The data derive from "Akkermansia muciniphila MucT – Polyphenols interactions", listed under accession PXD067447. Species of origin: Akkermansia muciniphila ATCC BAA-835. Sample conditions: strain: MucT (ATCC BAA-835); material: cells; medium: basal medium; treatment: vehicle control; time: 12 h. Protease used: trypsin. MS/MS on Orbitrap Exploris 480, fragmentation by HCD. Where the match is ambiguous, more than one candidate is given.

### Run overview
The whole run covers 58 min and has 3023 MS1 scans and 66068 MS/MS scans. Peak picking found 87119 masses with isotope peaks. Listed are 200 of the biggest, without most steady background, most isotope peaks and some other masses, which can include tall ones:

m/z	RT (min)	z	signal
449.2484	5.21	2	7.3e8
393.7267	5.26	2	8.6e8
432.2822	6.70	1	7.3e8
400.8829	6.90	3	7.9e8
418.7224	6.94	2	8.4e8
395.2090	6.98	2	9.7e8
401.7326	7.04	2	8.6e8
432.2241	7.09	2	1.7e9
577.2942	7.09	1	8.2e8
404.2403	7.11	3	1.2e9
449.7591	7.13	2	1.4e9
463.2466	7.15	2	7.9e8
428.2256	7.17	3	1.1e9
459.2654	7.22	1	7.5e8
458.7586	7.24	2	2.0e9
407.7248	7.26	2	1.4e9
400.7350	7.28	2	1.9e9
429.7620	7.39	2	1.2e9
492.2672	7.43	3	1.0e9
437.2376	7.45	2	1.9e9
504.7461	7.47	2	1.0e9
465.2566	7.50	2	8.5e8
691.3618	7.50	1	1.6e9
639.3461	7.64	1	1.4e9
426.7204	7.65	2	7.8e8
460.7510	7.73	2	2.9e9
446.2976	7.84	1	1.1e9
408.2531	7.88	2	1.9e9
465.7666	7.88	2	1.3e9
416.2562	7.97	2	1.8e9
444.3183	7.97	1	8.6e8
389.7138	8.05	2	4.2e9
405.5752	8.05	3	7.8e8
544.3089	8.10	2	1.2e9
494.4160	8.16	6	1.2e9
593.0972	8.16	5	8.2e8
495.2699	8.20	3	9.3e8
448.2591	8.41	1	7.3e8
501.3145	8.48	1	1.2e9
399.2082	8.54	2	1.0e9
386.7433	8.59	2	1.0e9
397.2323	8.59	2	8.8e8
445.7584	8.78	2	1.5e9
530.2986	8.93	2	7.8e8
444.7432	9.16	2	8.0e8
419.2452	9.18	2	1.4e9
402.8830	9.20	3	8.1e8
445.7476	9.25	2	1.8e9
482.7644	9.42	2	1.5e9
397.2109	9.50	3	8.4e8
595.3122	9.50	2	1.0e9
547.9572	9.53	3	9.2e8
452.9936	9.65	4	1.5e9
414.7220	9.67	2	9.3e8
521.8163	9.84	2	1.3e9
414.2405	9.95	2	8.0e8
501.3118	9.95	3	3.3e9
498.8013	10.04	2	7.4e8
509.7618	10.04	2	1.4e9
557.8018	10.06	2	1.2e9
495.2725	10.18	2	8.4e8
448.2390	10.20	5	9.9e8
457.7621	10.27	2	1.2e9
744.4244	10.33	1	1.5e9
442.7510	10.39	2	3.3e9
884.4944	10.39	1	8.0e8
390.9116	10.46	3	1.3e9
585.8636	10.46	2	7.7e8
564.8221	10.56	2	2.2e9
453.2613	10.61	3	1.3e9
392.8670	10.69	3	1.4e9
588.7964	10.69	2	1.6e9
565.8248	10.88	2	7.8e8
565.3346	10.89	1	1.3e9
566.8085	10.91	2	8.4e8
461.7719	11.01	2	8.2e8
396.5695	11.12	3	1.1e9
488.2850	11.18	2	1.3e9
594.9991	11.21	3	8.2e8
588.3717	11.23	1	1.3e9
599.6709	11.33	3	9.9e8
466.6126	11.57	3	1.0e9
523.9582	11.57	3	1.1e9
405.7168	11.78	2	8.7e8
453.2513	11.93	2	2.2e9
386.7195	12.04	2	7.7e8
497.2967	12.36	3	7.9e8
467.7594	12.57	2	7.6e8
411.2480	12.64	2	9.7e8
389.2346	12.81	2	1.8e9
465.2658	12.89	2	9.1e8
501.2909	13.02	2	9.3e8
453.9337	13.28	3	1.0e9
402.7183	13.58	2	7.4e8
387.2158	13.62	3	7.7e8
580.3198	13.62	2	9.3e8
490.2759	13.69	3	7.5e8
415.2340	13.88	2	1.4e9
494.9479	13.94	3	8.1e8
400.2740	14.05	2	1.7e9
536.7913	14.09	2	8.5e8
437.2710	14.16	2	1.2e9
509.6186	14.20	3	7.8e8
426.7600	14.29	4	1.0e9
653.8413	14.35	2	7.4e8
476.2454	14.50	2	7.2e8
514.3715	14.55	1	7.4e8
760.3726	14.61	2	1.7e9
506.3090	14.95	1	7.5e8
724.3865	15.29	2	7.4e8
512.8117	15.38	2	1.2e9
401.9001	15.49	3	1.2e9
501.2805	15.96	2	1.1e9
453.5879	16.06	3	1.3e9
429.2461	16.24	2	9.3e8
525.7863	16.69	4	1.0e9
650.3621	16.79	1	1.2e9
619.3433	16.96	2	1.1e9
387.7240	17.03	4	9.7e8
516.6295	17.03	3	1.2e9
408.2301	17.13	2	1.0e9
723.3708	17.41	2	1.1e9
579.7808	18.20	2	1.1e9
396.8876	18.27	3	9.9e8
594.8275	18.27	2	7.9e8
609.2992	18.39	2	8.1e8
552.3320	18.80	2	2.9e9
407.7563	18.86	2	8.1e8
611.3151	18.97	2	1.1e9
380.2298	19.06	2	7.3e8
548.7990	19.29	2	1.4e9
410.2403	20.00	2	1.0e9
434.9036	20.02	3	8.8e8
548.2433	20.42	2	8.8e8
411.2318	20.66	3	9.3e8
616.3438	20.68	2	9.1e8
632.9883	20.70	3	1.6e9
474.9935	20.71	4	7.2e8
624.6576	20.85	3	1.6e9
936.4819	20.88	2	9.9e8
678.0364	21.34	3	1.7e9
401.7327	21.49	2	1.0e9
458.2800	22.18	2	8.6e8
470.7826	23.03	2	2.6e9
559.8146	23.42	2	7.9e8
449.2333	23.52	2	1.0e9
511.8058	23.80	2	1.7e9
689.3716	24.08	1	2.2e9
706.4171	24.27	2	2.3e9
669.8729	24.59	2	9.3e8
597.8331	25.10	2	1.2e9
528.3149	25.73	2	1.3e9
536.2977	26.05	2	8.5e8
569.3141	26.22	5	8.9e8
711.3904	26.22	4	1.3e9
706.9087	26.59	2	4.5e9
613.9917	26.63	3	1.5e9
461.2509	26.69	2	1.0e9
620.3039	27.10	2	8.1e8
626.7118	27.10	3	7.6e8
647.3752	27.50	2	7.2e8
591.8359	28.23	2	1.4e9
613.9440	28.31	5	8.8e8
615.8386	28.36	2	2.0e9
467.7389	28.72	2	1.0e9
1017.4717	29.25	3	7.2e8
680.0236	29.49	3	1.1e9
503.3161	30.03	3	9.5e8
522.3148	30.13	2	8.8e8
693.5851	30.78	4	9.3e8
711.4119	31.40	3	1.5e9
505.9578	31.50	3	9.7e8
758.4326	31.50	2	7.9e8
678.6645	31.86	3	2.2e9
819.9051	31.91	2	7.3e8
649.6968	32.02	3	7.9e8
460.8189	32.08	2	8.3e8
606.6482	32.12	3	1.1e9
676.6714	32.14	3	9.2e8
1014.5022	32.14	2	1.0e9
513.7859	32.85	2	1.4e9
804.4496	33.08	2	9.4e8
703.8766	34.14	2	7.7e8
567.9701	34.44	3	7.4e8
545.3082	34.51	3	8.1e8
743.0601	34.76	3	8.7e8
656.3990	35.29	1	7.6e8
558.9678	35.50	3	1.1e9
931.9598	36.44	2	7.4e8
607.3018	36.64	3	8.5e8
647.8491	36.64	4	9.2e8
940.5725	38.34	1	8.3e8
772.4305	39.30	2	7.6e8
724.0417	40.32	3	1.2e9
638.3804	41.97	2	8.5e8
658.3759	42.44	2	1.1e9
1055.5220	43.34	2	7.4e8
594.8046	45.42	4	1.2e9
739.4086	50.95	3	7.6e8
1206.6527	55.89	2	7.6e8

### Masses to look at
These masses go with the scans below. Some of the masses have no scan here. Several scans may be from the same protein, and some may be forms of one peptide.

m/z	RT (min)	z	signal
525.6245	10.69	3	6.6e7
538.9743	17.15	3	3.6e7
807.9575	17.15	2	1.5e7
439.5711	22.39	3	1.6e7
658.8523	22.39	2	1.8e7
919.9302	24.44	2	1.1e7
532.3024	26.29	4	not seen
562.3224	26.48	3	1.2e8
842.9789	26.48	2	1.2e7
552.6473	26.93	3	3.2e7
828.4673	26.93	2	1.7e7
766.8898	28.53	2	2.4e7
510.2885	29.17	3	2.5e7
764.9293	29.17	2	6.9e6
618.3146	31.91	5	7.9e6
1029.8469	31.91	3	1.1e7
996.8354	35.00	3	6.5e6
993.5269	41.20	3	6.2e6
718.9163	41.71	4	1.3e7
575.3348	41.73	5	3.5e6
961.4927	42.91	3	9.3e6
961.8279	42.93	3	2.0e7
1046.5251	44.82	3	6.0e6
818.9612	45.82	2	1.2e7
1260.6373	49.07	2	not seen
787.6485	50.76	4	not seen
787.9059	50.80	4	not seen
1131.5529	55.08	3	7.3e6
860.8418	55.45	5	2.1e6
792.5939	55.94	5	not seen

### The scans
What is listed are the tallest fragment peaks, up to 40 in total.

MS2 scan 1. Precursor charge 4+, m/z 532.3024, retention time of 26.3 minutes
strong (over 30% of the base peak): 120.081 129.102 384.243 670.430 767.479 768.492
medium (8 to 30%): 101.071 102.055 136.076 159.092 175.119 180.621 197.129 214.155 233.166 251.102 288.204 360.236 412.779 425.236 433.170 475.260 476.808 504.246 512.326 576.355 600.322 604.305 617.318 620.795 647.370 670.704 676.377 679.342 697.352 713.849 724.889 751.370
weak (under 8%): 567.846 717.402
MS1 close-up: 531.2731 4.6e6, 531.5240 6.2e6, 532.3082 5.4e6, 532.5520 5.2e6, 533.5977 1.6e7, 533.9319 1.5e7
Assignments:
ion	m/z
y1	175.119
y7^2+	412.779
y9^2+	476.808
y10^2+	512.326
y11^2+	576.355
y17^3+	647.370
y18^3+	676.377
b6	717.402
y11-NH3^2+	567.846
b5-H2O	600.322
imm. Q	101.071
imm. E	102.055
imm. F	120.081
Candidate peptides: {"VSQRFVEEQAGAPILLGRR": "highly likely, 90%"}
From: Phosphate acetyltransferase (Amuc_1428, B2UKX7)

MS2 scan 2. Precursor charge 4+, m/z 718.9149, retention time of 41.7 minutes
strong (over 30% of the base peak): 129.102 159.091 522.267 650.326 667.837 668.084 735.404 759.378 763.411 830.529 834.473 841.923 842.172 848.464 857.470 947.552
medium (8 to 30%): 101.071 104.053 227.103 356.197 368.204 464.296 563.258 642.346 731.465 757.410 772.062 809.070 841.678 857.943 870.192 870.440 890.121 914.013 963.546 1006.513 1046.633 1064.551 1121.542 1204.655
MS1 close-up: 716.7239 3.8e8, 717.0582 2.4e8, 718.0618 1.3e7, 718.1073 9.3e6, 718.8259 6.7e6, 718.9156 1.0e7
Assignments:
ion	m/z
y6	735.404
y6^2+	368.204
y7	834.473
y8	947.552
y9	1046.633
b4	563.258
b6	759.378
b13^2+	757.410
b15^2+	857.470
b16^2+	914.013
b17^2+	963.546
y1-H2O	129.102
b15-H2O^2+	848.464
imm. Q	101.071
Candidate peptides: {"YRQDPVPTKPLFAISIVLVPEFSKK": "highly likely, 90%"}
From: Phosphate acetyltransferase (Amuc_1428, B2UKX7)
Apparently also in the isolation window: RPPIPGLVMADGWLQPYSR [z=3] - b4 464.296, y4 522.267, y5 650.326, y6 763.411, b8 830.529, y8 1006.513, y9 1121.542, b12 1204.655

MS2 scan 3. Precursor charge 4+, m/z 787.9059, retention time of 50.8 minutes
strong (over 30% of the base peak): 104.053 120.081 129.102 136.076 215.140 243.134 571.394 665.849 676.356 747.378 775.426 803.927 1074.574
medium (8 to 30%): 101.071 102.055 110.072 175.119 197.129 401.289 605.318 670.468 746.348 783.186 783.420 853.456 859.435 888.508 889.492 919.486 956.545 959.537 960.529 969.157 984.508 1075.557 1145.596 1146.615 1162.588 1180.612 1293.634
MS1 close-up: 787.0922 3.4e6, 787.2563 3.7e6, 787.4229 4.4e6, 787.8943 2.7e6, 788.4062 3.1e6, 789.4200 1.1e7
Assignments:
ion	m/z
y1	175.119
y5	605.318
y6	676.356
y7	775.426
y8	888.508
y9	959.537
y10	1074.574
y13^2+	665.849
y14^2+	747.378
y15^2+	803.927
y16^2+	853.456
y27^3+	969.157
b2	243.134
b11-H2O	1162.588
b12-H2O	1293.634
a1	102.055
a2	215.140
int PV	197.129
imm. Q	101.071
imm. M	104.053
imm. H	110.072
imm. F	120.081
imm. Y	136.076
Candidate peptides: {"EIVSEPVHFAAMMVLYGQADAIVAGNMKR isolated at M+1": "almost certain, 99%"}
From: Phosphate acetyltransferase (Amuc_1428, B2UKX7)

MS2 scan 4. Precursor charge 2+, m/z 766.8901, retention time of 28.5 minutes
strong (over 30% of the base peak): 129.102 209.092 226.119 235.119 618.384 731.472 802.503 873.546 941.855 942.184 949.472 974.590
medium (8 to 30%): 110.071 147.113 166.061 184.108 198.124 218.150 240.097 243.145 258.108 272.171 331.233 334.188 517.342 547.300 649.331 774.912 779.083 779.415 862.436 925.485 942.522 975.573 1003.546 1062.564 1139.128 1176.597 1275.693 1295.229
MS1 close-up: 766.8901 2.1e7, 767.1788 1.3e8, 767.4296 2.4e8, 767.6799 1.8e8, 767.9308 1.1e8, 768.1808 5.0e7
Assignments:
ion	m/z
y2	272.171
y5	649.331
y7	862.436
y8	949.472
y9	1062.564
y10	1176.597
b2	258.108
b2-H2O	240.097
Candidate peptides: {"EQVNISNVTFEPR": "almost certain, 99%"}
From: Carboxymuconolactone decarboxylase (Amuc_1806, B2UN13)
Apparently also in the isolation window: NKPHVNVGTIGHVDHGKTSLTAAITSVLAK [z=4] - y1 147.113, y2 218.150, b2 243.145, y3 331.233, y6 618.384, y8 802.503, y10 974.590

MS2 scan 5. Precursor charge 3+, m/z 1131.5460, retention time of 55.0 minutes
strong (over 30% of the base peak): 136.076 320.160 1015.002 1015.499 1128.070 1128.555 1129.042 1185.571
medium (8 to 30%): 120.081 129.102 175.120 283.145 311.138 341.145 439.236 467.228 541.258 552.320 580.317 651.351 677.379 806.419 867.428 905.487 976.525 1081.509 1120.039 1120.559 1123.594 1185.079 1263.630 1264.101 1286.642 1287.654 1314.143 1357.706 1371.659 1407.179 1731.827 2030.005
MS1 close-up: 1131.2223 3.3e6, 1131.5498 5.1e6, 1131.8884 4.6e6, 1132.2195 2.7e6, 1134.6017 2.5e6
Assignments:
ion	m/z
y1	175.120
y6	677.379
y7	806.419
y8	905.487
y9	976.525
y10	1123.594
y11	1286.642
y12	1357.706
y18	2030.005
y18^2+	1015.499
y20^2+	1128.555
y21^2+	1185.571
y24^2+	1314.143
y25^2+	1371.659
y26^2+	1407.179
b3	320.160
b4	467.228
b5	580.317
b6	651.351
b8	867.428
y20-NH3^2+	1120.039
a2	129.102
a4	439.236
a5	552.320
int YF-CO	283.145
int YF	311.138
int NPE	341.145
imm. F	120.081
imm. Y	136.076
y11 M+1	1287.654
Candidate peptides: {"GVYFLADTGVNPEPTVEN(+0.98)MAYFAVETAKMAR": "less likely, 35%", "GVYFLADTGVN(+0.98)PEPTVENMAYFAVETAKMAR": "less likely, 10%"}
From: Phosphate acetyltransferase (Amuc_1428, B2UKX7), if the peptide is right

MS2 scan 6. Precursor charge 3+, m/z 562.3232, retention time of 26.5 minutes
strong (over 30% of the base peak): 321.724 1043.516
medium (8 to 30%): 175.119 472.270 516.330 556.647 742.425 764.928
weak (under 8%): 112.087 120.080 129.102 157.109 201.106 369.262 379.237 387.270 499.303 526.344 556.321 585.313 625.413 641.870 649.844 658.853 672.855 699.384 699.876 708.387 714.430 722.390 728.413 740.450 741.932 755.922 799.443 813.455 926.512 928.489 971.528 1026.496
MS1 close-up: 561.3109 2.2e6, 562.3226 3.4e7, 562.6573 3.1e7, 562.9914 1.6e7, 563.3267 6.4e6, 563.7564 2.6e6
Assignments:
ion	m/z
y1	175.119
y3	387.270
y5^2+	321.724
y6^2+	379.237
y8^2+	472.270
y10^2+	585.313
y11^2+	658.853
y12^2+	708.387
y13^2+	764.928
b3	369.262
b4	516.330
b6	742.425
b7	799.443
b8	928.489
b9	1043.516
b11^2+	649.844
b12^2+	699.384
b13^2+	755.922
y1-H2O	157.109
y4-NH3	526.344
y5-NH3	625.413
y8-NH3	926.512
y12-NH3^2+	699.876
b4-NH3	499.303
b9-NH3	1026.496
a6	714.430
p-H2O^3+	556.321
p-NH3^3+	556.647
imm. R-NH3	112.087
imm. F	120.080
Candidate peptides: {"RIVFPEGEDVRVLR": "almost certain, 99%"}
From: Phosphate acetyltransferase (Amuc_1428, B2UKX7)

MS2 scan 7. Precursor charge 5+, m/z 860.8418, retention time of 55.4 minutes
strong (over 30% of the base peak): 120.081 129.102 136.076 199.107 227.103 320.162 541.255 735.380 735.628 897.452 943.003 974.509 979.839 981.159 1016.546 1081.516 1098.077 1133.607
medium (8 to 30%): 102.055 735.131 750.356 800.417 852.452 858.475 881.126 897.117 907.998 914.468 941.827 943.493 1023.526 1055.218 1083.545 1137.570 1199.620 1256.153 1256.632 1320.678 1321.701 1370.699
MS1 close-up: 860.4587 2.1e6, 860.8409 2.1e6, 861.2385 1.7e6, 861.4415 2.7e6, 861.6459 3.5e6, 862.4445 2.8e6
Assignments:
ion	m/z
y17^2+	943.003
y18^2+	1016.546
y19^2+	1098.077
y20^2+	1133.607
y22^2+	1256.153
y23^2+	1320.678
y26^3+	979.839
y28^3+	1055.218
b3	320.162
b10	1023.526
b11	1137.570
a2	129.102
int PT	199.107
int PE	227.103
imm. E	102.055
imm. F	120.081
imm. Y	136.076
Candidate peptides: {"GVYFLADTGVNPEPTVENMAYFAVETAKMARHMLGKSVR": "highly likely, 90%"}
From: Phosphate acetyltransferase (Amuc_1428, B2UKX7)

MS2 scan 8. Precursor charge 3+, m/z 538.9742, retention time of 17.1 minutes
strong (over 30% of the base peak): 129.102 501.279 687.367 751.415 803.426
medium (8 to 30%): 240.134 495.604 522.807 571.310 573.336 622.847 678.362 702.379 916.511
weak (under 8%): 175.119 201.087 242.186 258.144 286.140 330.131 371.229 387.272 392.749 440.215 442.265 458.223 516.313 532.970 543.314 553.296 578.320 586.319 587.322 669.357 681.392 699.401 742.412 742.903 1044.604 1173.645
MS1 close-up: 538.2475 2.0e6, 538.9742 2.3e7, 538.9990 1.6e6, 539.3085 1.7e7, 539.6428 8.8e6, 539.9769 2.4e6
Assignments:
ion	m/z
y1	175.119
y3	387.272
y4	516.313
y5	573.336
y6	702.379
y7	803.426
y8	916.511
y9	1044.604
y9^2+	522.807
y10	1173.645
y10^2+	587.322
y11^2+	622.847
y12^2+	687.367
y13^2+	751.415
y13^3+	501.279
b2	242.186
b3	371.229
b4	442.265
b5	571.310
b6	699.401
y10-H2O^2+	578.320
y12-H2O^2+	678.362
y13-H2O^2+	742.412
y13-NH3^2+	742.903
b5-H2O	553.296
b6-H2O	681.392
a5	543.314
p-H2O^3+	532.970
int EA	201.087
int KE-H2O	240.134
int KE	258.144
int EAE	330.131
int KEAE	458.223
Candidate peptides: {"IKEAEKITEGELVR": "almost certain, 99%"}
From: Uncharacterized protein (Amuc_1409, B2UKV9)

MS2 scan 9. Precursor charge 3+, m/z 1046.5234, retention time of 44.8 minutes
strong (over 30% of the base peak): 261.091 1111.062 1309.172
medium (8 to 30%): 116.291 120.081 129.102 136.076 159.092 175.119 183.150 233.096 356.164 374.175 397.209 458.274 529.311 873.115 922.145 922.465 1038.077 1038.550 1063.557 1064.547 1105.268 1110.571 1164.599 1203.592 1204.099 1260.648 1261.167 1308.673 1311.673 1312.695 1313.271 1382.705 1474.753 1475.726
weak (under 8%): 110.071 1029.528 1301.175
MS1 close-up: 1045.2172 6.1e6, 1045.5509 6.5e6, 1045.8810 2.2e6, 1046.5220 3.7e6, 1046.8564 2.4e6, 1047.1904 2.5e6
Assignments:
ion	m/z
y1	175.119
y4	458.274
y5	529.311
y10	1063.557
y11	1164.599
y12	1311.673
y13	1474.753
y20^2+	1110.571
y22^2+	1203.592
y24^2+	1308.673
b2	261.091
b3	374.175
b3-H2O	356.164
a2	233.096
int PLGE	397.209
imm. F	120.081
imm. Y	136.076
y22^2+ M+1	1204.099
y24^2+ M+1	1309.172
Candidate peptides: {"EMIFPLGEPNTAYAKYFTGNSYLAPVSR isolated at M+1": "about even, 50%", "EMIFPLGEPN(+0.98)TAYAKYFTGNSYLAPVSR": "less likely, 35%"}
From: Carboxymuconolactone decarboxylase (Amuc_1806, B2UN13)

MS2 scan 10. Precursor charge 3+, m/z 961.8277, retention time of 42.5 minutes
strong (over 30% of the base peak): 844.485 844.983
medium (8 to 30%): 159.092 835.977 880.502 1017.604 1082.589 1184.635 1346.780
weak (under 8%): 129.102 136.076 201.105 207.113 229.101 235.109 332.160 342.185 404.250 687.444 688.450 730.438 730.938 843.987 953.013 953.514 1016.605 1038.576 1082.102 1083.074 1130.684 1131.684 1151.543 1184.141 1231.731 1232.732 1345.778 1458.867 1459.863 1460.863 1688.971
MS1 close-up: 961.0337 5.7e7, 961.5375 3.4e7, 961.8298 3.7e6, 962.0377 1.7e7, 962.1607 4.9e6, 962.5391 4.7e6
Assignments:
ion	m/z
y1-H2O	129.102
imm. W	159.092
Candidate peptides: {"SDWQGFSPLNDFTGPLLDNLKRHPK isolated at M+1": "less likely, 15%", "KPDYDTDKLIEVSEMLKPVYDSLGK": "less likely, 15%", "SDWQGFSPLNDFTGPLLDN(+0.98)LKRHPK": "less likely, 10%", "SDWQGFSPLN(+0.98)DFTGPLLDNLKRHPK": "less likely, 10%"}
From: Phosphate acetyltransferase (Amuc_1428, B2UKX7), if the peptide is right

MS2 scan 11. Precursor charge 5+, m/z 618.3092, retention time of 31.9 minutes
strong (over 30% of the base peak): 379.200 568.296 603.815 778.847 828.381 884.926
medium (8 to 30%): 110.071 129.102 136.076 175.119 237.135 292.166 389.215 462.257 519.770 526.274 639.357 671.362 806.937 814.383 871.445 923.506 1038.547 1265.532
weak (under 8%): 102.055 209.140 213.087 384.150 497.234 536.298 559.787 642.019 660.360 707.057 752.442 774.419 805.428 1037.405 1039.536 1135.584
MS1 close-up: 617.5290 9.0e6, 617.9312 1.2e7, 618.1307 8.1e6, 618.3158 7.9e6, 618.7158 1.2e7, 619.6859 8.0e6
Assignments:
ion	m/z
y1	175.119
y3	389.215
y4	526.274
y5	639.357
y6	752.442
y8	923.506
y8^2+	462.257
y9^2+	519.770
y10	1135.584
y10^2+	568.296
y10^3+	379.200
y11^2+	603.815
y12^2+	660.360
b2	292.166
b13^2+	778.847
b14^2+	828.381
b15^2+	884.926
y10-NH3^2+	559.787
int HV-CO	209.140
int PD	213.087
int HV	237.135
int PDGN	384.150
int PDGNI	497.234
imm. E	102.055
imm. H	110.071
imm. Y	136.076
Candidate peptides: {"YKVEVADSRDDYDVLIAPDGNILHVDR": "highly likely, 90%"}
From: Uncharacterized protein (Amuc_1409, B2UKV9)

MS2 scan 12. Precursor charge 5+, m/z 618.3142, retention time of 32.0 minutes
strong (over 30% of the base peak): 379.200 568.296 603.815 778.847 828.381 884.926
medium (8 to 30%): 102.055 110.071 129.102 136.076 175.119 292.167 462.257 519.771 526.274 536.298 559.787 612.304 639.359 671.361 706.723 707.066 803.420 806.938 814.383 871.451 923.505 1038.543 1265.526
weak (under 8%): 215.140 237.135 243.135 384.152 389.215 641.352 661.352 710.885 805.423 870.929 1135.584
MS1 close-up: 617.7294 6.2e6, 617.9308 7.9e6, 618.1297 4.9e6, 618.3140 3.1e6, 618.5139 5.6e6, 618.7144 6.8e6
Same precursor as scan 11 and at about the same time. Recurring here: that scan's y5, y8, y8^2+, y9^2+, y10, y10^2+, y10^3+ and y11^2+.
Assignments:
ion	m/z
y1	175.119
y3	389.215
y4	526.274
y5	639.359
y8	923.505
y8^2+	462.257
y9	1038.543
y9^2+	519.771
y10	1135.584
y10^2+	568.296
y10^3+	379.200
y11^2+	603.815
b2	292.167
b13^2+	778.847
b14^2+	828.381
b15^2+	884.926
y10-NH3^2+	559.787
int HV	237.135
int PDGN	384.152
imm. E	102.055
imm. H	110.071
imm. Y	136.076
Candidate peptides: {"YKVEVADSRDDYDVLIAPDGNILHVDR": "almost certain, 99%"}
From: Uncharacterized protein (Amuc_1409, B2UKV9)

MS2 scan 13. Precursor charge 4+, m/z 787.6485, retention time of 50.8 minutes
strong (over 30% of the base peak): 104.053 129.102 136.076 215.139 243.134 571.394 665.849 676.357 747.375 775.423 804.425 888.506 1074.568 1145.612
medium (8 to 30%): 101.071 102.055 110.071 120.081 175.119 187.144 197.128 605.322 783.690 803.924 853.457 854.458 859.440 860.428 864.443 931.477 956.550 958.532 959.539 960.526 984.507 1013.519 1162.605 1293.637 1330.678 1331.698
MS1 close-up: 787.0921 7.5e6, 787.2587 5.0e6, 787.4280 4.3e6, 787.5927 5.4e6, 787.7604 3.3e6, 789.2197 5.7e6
Assignments:
ion	m/z
y1	175.119
y5	605.322
y6	676.357
y7	775.423
y8	888.506
y9	959.539
y10	1074.568
y11	1145.612
y13	1330.678
y13^2+	665.849
y14^2+	747.375
y15^2+	803.924
y16^2+	853.457
y18^2+	984.507
b2	243.134
b12-H2O	1293.637
a1	102.055
a2	215.139
int PV	197.128
imm. Q	101.071
imm. M	104.053
imm. H	110.071
imm. F	120.081
imm. Y	136.076
y15^2+ M+1	804.425
Candidate peptides: {"EIVSEPVHFAAMMVLYGQADAIVAGNMKR": "almost certain, 99%"}
From: Phosphate acetyltransferase (Amuc_1428, B2UKX7)

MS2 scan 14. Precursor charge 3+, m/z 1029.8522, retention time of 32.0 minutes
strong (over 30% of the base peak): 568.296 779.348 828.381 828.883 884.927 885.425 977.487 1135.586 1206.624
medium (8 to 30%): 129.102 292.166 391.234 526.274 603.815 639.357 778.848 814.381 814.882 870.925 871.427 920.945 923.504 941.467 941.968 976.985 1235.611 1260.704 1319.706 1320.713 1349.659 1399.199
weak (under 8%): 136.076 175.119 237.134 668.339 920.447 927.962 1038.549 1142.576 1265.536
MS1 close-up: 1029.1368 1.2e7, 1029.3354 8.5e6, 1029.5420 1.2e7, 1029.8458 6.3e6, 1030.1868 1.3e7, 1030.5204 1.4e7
The same neutral mass as scan 12, in a different charge state and at about the same time. Recurring here: scan 12's b15^2+, y1, y4, y5, y8, y10, y10^2+ and y11^2+.
Assignments:
ion	m/z
y1	175.119
y4	526.274
y5	639.357
y8	923.504
y10	1135.586
y10^2+	568.296
y11	1206.624
y11^2+	603.815
y12	1319.706
b2	292.166
b3	391.234
b13^2+	778.848
b14^2+	828.381
b15^2+	884.927
b16^2+	941.467
b17^2+	976.985
int HV	237.134
imm. Y	136.076
b13^2+ M+1	779.348
b14^2+ M+1	828.883
b15^2+ M+1	885.425
b16^2+ M+1	941.968
b17^2+ M+1	977.487
y12 M+1	1320.713
Candidate peptides: {"YKVEVADSRDDYDVLIAPDGNILHVDR": "highly likely, 90%"}
From: Uncharacterized protein (Amuc_1409, B2UKV9)

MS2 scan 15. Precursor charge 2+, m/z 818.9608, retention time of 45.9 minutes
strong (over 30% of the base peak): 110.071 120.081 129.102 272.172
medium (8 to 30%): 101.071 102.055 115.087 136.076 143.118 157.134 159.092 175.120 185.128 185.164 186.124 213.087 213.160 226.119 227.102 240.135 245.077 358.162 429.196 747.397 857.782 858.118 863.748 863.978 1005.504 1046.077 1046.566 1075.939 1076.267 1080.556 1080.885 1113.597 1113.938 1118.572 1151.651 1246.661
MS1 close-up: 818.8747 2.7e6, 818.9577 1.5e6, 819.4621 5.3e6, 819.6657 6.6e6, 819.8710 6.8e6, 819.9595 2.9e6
Assignments: nothing assigned
Candidate peptides: no peptide assigned

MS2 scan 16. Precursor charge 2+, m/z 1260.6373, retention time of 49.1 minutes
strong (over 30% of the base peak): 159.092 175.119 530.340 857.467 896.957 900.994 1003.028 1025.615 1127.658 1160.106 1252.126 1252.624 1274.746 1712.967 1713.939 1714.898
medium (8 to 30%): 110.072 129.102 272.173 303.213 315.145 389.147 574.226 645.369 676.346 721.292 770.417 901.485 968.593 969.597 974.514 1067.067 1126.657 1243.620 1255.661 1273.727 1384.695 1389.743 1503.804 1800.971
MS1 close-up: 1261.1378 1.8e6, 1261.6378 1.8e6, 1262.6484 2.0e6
Assignments:
ion	m/z
y1	175.119
y2	303.213
y4	530.340
y5	645.369
y8	968.593
y9	1025.615
y10	1126.657
y11	1273.727
b3	389.147
b5	574.226
b6	721.292
p-NH3^2+	1252.126
imm. W	159.092
y10 M+1	1127.658
p-NH3^2+ M+1	1252.624
Candidate peptides: {"SDWQGFSPLNDFTGPLLDNLKR": "almost certain, 99%"}
From: Phosphate acetyltransferase (Amuc_1428, B2UKX7)

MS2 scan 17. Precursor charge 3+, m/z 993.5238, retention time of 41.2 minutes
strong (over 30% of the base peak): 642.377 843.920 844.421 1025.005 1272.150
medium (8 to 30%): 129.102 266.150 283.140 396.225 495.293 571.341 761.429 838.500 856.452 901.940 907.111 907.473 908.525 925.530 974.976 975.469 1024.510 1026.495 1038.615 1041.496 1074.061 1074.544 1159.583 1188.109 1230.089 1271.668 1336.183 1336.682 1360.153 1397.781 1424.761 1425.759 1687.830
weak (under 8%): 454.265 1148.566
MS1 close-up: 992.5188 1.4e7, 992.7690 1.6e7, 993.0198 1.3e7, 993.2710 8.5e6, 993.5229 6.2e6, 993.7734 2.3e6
Assignments: nothing assigned
Candidate peptides: none found
Seems to contain ions of: RLMGLAPVSLEEGAPANLVVFDPEGETPVTDETLRSR [z=4] - b5 571.341, b6 642.377, y6 761.429, b8 838.500, b9 925.530, b10 1038.615, b14 1424.761

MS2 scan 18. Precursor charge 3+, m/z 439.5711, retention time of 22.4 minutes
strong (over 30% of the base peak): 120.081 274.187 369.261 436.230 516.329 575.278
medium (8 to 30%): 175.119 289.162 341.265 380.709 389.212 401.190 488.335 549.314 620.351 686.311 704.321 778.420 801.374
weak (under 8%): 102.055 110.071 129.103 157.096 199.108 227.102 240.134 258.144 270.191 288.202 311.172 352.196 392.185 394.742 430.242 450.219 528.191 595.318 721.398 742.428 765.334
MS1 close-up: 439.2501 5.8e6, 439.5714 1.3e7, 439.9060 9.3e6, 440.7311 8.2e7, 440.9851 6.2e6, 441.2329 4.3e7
Compared with scan 6, this peptide measures about 368.26 Da lighter. Recurring here: scan 6's b3, b4, b6 and y1. Shifted by that mass, divided by the ion's charge: that scan's y10^2+ to 401.190 (y7^2+ here).
Assignments:
ion	m/z
y1	175.119
y2	274.187
y3	389.212
y5	575.278
y6	704.321
y7	801.374
y7^2+	401.190
b2	270.191
b3	369.261
b4	516.329
b6	742.428
y6-H2O	686.311
y7-H2O^2+	392.185
a3	341.265
a4	488.335
int PE-CO	199.108
int PE	227.102
int PEGED	528.191
imm. E	102.055
imm. F	120.081
Candidate peptides: {"RIVFPEGEDVR": "almost certain, 99%"}
From: Phosphate acetyltransferase (Amuc_1428, B2UKX7)

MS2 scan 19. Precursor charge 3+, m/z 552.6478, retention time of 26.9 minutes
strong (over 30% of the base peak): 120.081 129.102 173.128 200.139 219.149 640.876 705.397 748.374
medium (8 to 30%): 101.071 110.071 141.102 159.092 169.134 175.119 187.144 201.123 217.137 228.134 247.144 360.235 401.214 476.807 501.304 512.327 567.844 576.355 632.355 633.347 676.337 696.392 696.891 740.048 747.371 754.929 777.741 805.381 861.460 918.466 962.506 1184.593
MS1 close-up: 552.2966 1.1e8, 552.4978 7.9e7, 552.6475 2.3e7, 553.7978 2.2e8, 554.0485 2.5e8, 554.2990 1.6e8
Against scan 1, this peptide measures about 470.26 Da lighter. The peaks in common include that scan's y1, y9^2+, y10^2+ and y11^2+. Moved by the same mass: that scan's b6 to 247.144 (b2 here).
Assignments:
ion	m/z
y1	175.119
y9^2+	476.807
y10^2+	512.327
y11^2+	576.355
y12^2+	640.876
y13^2+	705.397
y14^2+	754.929
b2	247.144
y11-NH3^2+	567.844
y13-H2O^2+	696.392
y13-NH3^2+	696.891
a2	219.149
imm. Q	101.071
imm. F	120.081
Candidate peptides: {"FVEEQAGAPILLGRR": "almost certain, 99%"}
From: Phosphate acetyltransferase (Amuc_1428, B2UKX7)
Apparently also in the isolation window: TVNILWEKQSNHLFKLEGSGDGKR [z=5] - b2 201.123, y3 360.235, y7 676.337, y8 805.381, y9 918.466

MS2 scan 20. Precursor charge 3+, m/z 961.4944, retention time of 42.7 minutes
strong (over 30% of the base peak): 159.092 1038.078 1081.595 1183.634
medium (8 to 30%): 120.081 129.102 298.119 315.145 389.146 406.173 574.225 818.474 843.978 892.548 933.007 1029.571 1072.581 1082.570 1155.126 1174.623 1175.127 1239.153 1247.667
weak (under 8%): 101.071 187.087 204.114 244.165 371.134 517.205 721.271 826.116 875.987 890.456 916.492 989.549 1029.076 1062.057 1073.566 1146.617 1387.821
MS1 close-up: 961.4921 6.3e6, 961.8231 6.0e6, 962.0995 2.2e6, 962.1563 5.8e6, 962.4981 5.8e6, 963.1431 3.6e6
Against scan 16, this peptide measures about 362.20 Da heavier. Recurring here: that scan's b3 and b5. Shifted by that mass: that scan's y4 to 892.548 (y7 here), y9 to 1387.821 (y12 here).
Assignments:
ion	m/z
y2	244.165
y7	892.548
y12	1387.821
y14^2+	818.474
y15^2+	875.987
y16^2+	933.007
y17^2+	989.549
y18^2+	1038.078
y19^2+	1081.595
y20^2+	1155.126
y21^2+	1183.634
y22^2+	1247.667
b3	389.146
b4	517.205
b5	574.225
y1-H2O	129.102
y18-H2O^2+	1029.076
y18-NH3^2+	1029.571
y19-H2O^2+	1072.581
y20-NH3^2+	1146.617
y21-H2O^2+	1174.623
y21-NH3^2+	1175.127
y22-NH3^2+	1239.153
b3-H2O	371.134
int WQ	315.145
imm. Q	101.071
imm. F	120.081
imm. W	159.092
Candidate peptides: {"SDWQGFSPLNDFTGPLLDNLKRHPK": "almost certain, 99%"}
From: Phosphate acetyltransferase (Amuc_1428, B2UKX7)

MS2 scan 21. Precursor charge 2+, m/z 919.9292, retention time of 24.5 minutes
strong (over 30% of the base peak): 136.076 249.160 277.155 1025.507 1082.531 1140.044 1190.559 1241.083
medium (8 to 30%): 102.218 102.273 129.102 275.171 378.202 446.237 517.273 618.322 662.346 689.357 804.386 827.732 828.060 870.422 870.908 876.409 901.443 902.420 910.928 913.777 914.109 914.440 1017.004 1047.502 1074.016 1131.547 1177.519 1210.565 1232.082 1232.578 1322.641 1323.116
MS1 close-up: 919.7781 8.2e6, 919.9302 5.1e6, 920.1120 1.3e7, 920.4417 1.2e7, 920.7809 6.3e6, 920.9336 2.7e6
Assignments:
ion	m/z
y6	662.346
b11	1177.519
y10-H2O	1131.547
p-H2O^2+	910.928
Candidate peptides: {"GGFEEIGSREDELTGSR": "about even, 60%"}
From: GCN5-related N-acetyltransferase (Amuc_0469, B2UNT7), if the peptide is right
Apparently also in the isolation window: LYTTDNPNVLRMEYKDDATAGNGAK [z=3] - y3 275.171, b2 277.155, b3 378.202, y5 446.237, y6 517.273, y7 618.322, y8 689.357, y9 804.386, y11 1047.502, y12 1210.565

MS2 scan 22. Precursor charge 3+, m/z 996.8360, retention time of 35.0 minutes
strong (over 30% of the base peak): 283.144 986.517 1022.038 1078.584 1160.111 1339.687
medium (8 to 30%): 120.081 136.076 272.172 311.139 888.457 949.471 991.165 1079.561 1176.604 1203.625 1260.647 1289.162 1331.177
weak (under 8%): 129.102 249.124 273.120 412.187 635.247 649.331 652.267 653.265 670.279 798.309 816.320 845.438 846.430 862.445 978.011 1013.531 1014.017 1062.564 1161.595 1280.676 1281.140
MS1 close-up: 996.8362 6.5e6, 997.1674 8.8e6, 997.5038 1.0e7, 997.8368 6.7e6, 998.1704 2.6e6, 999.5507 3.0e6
Relative to scan 4, this peptide measures about 1455.72 Da heavier. The peaks in common include that scan's y2, y5, y7, y8, y9 and y10.
Assignments:
ion	m/z
y2	272.172
y5	649.331
y7	862.445
y8	949.471
y9	1062.564
y10	1176.604
y15^2+	888.457
y17^2+	986.517
y18^2+	1022.038
y19^2+	1078.584
y20^2+	1160.111
y21^2+	1203.625
y22^2+	1260.647
y23^2+	1289.162
y24^2+	1339.687
b2	311.139
b3	412.187
b6	670.279
y17-NH3^2+	978.011
y18-NH3^2+	1013.531
y24-NH3^2+	1331.177
b6-H2O	652.267
b6-NH3	653.265
b7-NH3	816.320
b21-H2O^2+	1161.595
a2	283.144
p-NH3^3+	991.165
int FT	249.124
int TGN	273.120
imm. F	120.081
imm. Y	136.076
Candidate peptides: {"YFTGNSYLAPVSREQVNISNVTFEPR": "almost certain, 99%"}
From: Carboxymuconolactone decarboxylase (Amuc_1806, B2UN13)

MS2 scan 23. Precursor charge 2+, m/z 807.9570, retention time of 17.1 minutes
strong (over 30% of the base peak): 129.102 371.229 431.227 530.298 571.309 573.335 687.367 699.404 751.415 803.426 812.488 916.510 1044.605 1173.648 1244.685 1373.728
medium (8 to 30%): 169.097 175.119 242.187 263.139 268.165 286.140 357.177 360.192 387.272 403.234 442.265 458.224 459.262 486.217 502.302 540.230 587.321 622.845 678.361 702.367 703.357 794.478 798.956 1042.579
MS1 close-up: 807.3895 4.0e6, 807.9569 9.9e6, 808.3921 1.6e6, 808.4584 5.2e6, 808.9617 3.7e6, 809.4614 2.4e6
Same neutral mass as scan 8, at another charge and at about the same time. Recurring here: scan 8's y5, y7, y8, y9, y10, y11^2+, y12^2+ and y13^2+.
Assignments:
ion	m/z
y1	175.119
y3	387.272
y5	573.335
y7	803.426
y8	916.510
y9	1044.605
y10	1173.648
y11	1244.685
y11^2+	622.845
y12	1373.728
y12^2+	687.367
y13^2+	751.415
b2	242.187
b3	371.229
b4	442.265
b5	571.309
b6	699.404
b7	812.488
b9	1042.579
y12-H2O^2+	678.361
b7-H2O	794.478
p-H2O^2+	798.956
int KEAE	458.224
Candidate peptides: {"IKEAEKITEGELVR": "almost certain, 99%"}
From: Uncharacterized protein (Amuc_1409, B2UKV9)

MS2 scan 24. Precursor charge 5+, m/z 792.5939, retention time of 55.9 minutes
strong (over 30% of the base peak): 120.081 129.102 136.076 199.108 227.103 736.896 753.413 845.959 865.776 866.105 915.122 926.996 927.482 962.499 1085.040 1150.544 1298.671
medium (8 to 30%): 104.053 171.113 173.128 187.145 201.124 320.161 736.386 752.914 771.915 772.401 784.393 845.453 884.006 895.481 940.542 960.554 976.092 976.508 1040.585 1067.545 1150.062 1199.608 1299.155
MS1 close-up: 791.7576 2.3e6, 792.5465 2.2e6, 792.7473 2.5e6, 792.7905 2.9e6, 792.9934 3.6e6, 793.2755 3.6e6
Assignments:
ion	m/z
y13^2+	736.386
y14^2+	771.915
y15^2+	845.453
y16^2+	926.996
y17^2+	962.499
y19^2+	1085.040
y23^3+	865.776
b3	320.161
a2	129.102
imm. M	104.053
imm. F	120.081
imm. Y	136.076
y15^2+ M+1	845.959
y23^3+ M+1	866.105
Candidate peptides: {"GVYFLADTGVNPEPTVENMAYFAVETAKMARHMLGK isolated at M+1": "about even, 45%", "GVYFLADTGVN(+0.98)PEPTVENMAYFAVETAKMARHMLGK": "less likely, 5%", "GVYFLADTGVNPEPTVEN(+0.98)MAYFAVETAKMARHMLGK": "less likely, 5%"}
From: Phosphate acetyltransferase (Amuc_1428, B2UKX7), if the peptide is right

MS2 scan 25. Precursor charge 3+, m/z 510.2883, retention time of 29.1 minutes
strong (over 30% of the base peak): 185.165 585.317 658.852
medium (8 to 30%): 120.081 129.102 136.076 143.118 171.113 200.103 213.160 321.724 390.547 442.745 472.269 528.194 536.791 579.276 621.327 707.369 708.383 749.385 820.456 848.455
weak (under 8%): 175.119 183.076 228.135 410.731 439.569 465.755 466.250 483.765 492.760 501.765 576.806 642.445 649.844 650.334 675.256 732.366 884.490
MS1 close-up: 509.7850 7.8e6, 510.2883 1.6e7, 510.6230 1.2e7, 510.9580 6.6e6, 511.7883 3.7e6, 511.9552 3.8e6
Against scan 6, this peptide measures about 156.10 Da lighter. Recurring here: scan 6's y1, y5^2+, y8^2+, y10^2+, y11^2+ and y12^2+. Moved by the same mass, divided by the ion's charge: scan 6's b3 to 213.160 (b2 here), b12^2+ to 621.327 (b11^2+ here).
Assignments:
ion	m/z
y1	175.119
y5	642.445
y5^2+	321.724
y8^2+	472.269
y9^2+	536.791
y10^2+	585.317
y10^3+	390.547
y11^2+	658.852
y11^3+	439.569
y12^2+	708.383
b2	213.160
b11^2+	621.327
y10-NH3^2+	576.806
y11-H2O^2+	649.844
y11-NH3^2+	650.334
a2	185.165
int PEGED	528.194
imm. F	120.081
Candidate peptides: {"IVFPEGEDVRVLR": "almost certain, 99%"}
From: Phosphate acetyltransferase (Amuc_1428, B2UKX7)

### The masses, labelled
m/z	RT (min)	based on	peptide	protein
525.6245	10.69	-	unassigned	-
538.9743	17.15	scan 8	IKEAEKITEGELVR	Uncharacterized protein (B2UKV9)
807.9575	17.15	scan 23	IKEAEKITEGELVR	Uncharacterized protein (B2UKV9)
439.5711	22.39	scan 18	RIVFPEGEDVR	Phosphate acetyltransferase (B2UKX7)
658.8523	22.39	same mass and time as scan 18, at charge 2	RIVFPEGEDVR	Phosphate acetyltransferase (B2UKX7)
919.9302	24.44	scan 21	GGFEEIGSREDELTGSR (uncertain)	GCN5-related N-acetyltransferase (B2UNT7), if the peptide is right
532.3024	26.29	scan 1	VSQRFVEEQAGAPILLGRR	Phosphate acetyltransferase (B2UKX7)
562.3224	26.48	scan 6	RIVFPEGEDVRVLR	Phosphate acetyltransferase (B2UKX7)
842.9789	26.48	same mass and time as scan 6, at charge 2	RIVFPEGEDVRVLR	Phosphate acetyltransferase (B2UKX7)
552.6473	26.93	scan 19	FVEEQAGAPILLGRR	Phosphate acetyltransferase (B2UKX7)
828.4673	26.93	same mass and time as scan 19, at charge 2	FVEEQAGAPILLGRR	Phosphate acetyltransferase (B2UKX7)
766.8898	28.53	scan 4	EQVNISNVTFEPR	Carboxymuconolactone decarboxylase (B2UN13)
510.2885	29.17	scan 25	IVFPEGEDVRVLR	Phosphate acetyltransferase (B2UKX7)
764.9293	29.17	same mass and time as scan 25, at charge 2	IVFPEGEDVRVLR	Phosphate acetyltransferase (B2UKX7)
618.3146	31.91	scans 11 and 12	YKVEVADSRDDYDVLIAPDGNILHVDR	Uncharacterized protein (B2UKV9)
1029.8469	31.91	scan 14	YKVEVADSRDDYDVLIAPDGNILHVDR	Uncharacterized protein (B2UKV9)
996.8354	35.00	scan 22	YFTGNSYLAPVSREQVNISNVTFEPR	Carboxymuconolactone decarboxylase (B2UN13)
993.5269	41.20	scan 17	unassigned	-
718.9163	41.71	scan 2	YRQDPVPTKPLFAISIVLVPEFSKK	Phosphate acetyltransferase (B2UKX7)
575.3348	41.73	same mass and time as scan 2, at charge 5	YRQDPVPTKPLFAISIVLVPEFSKK	Phosphate acetyltransferase (B2UKX7)
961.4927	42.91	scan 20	SDWQGFSPLNDFTGPLLDNLKRHPK	Phosphate acetyltransferase (B2UKX7)
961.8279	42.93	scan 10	SDWQGFSPLNDFTGPLLDNLKRHPK isolated at M+1 (only a guess)	Phosphate acetyltransferase (B2UKX7), if the peptide is right
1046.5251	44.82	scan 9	EMIFPLGEPNTAYAKYFTGNSYLAPVSR isolated at M+1 (uncertain)	Carboxymuconolactone decarboxylase (B2UN13)
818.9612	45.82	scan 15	unassigned	-
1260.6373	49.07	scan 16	SDWQGFSPLNDFTGPLLDNLKR	Phosphate acetyltransferase (B2UKX7)
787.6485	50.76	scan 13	EIVSEPVHFAAMMVLYGQADAIVAGNMKR	Phosphate acetyltransferase (B2UKX7)
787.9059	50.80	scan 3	EIVSEPVHFAAMMVLYGQADAIVAGNMKR isolated at M+1	Phosphate acetyltransferase (B2UKX7)
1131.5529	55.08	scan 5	GVYFLADTGVNPEPTVEN(+0.98)MAYFAVETAKMAR (only a guess)	Phosphate acetyltransferase (B2UKX7), if the peptide is right
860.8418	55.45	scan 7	GVYFLADTGVNPEPTVENMAYFAVETAKMARHMLGKSVR	Phosphate acetyltransferase (B2UKX7)
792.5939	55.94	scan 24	GVYFLADTGVNPEPTVENMAYFAVETAKMARHMLGK isolated at M+1 (only a guess)	Phosphate acetyltransferase (B2UKX7), if the peptide is right

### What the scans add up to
- Scans 1, 2, 3, 6, 7, 13, 16, 18, 19, 20 and 25: 10 peptides of Phosphate acetyltransferase (Amuc_1428, B2UKX7). These scans cover residues 2-59, 111-139, 150-174 and 179-217 of its 363 residues. Scans 5, 10 and 24 may belong here too.
- Scans 4, 9 and 22: 3 peptides of Carboxymuconolactone decarboxylase (Amuc_1806, B2UN13). These scans cover residues 124-164 of its 255 residues.
- Scans 8, 11, 12, 14 and 23: 2 peptides of Uncharacterized protein (Amuc_1409, B2UKV9). These scans cover residues 110-150 of its 150 residues.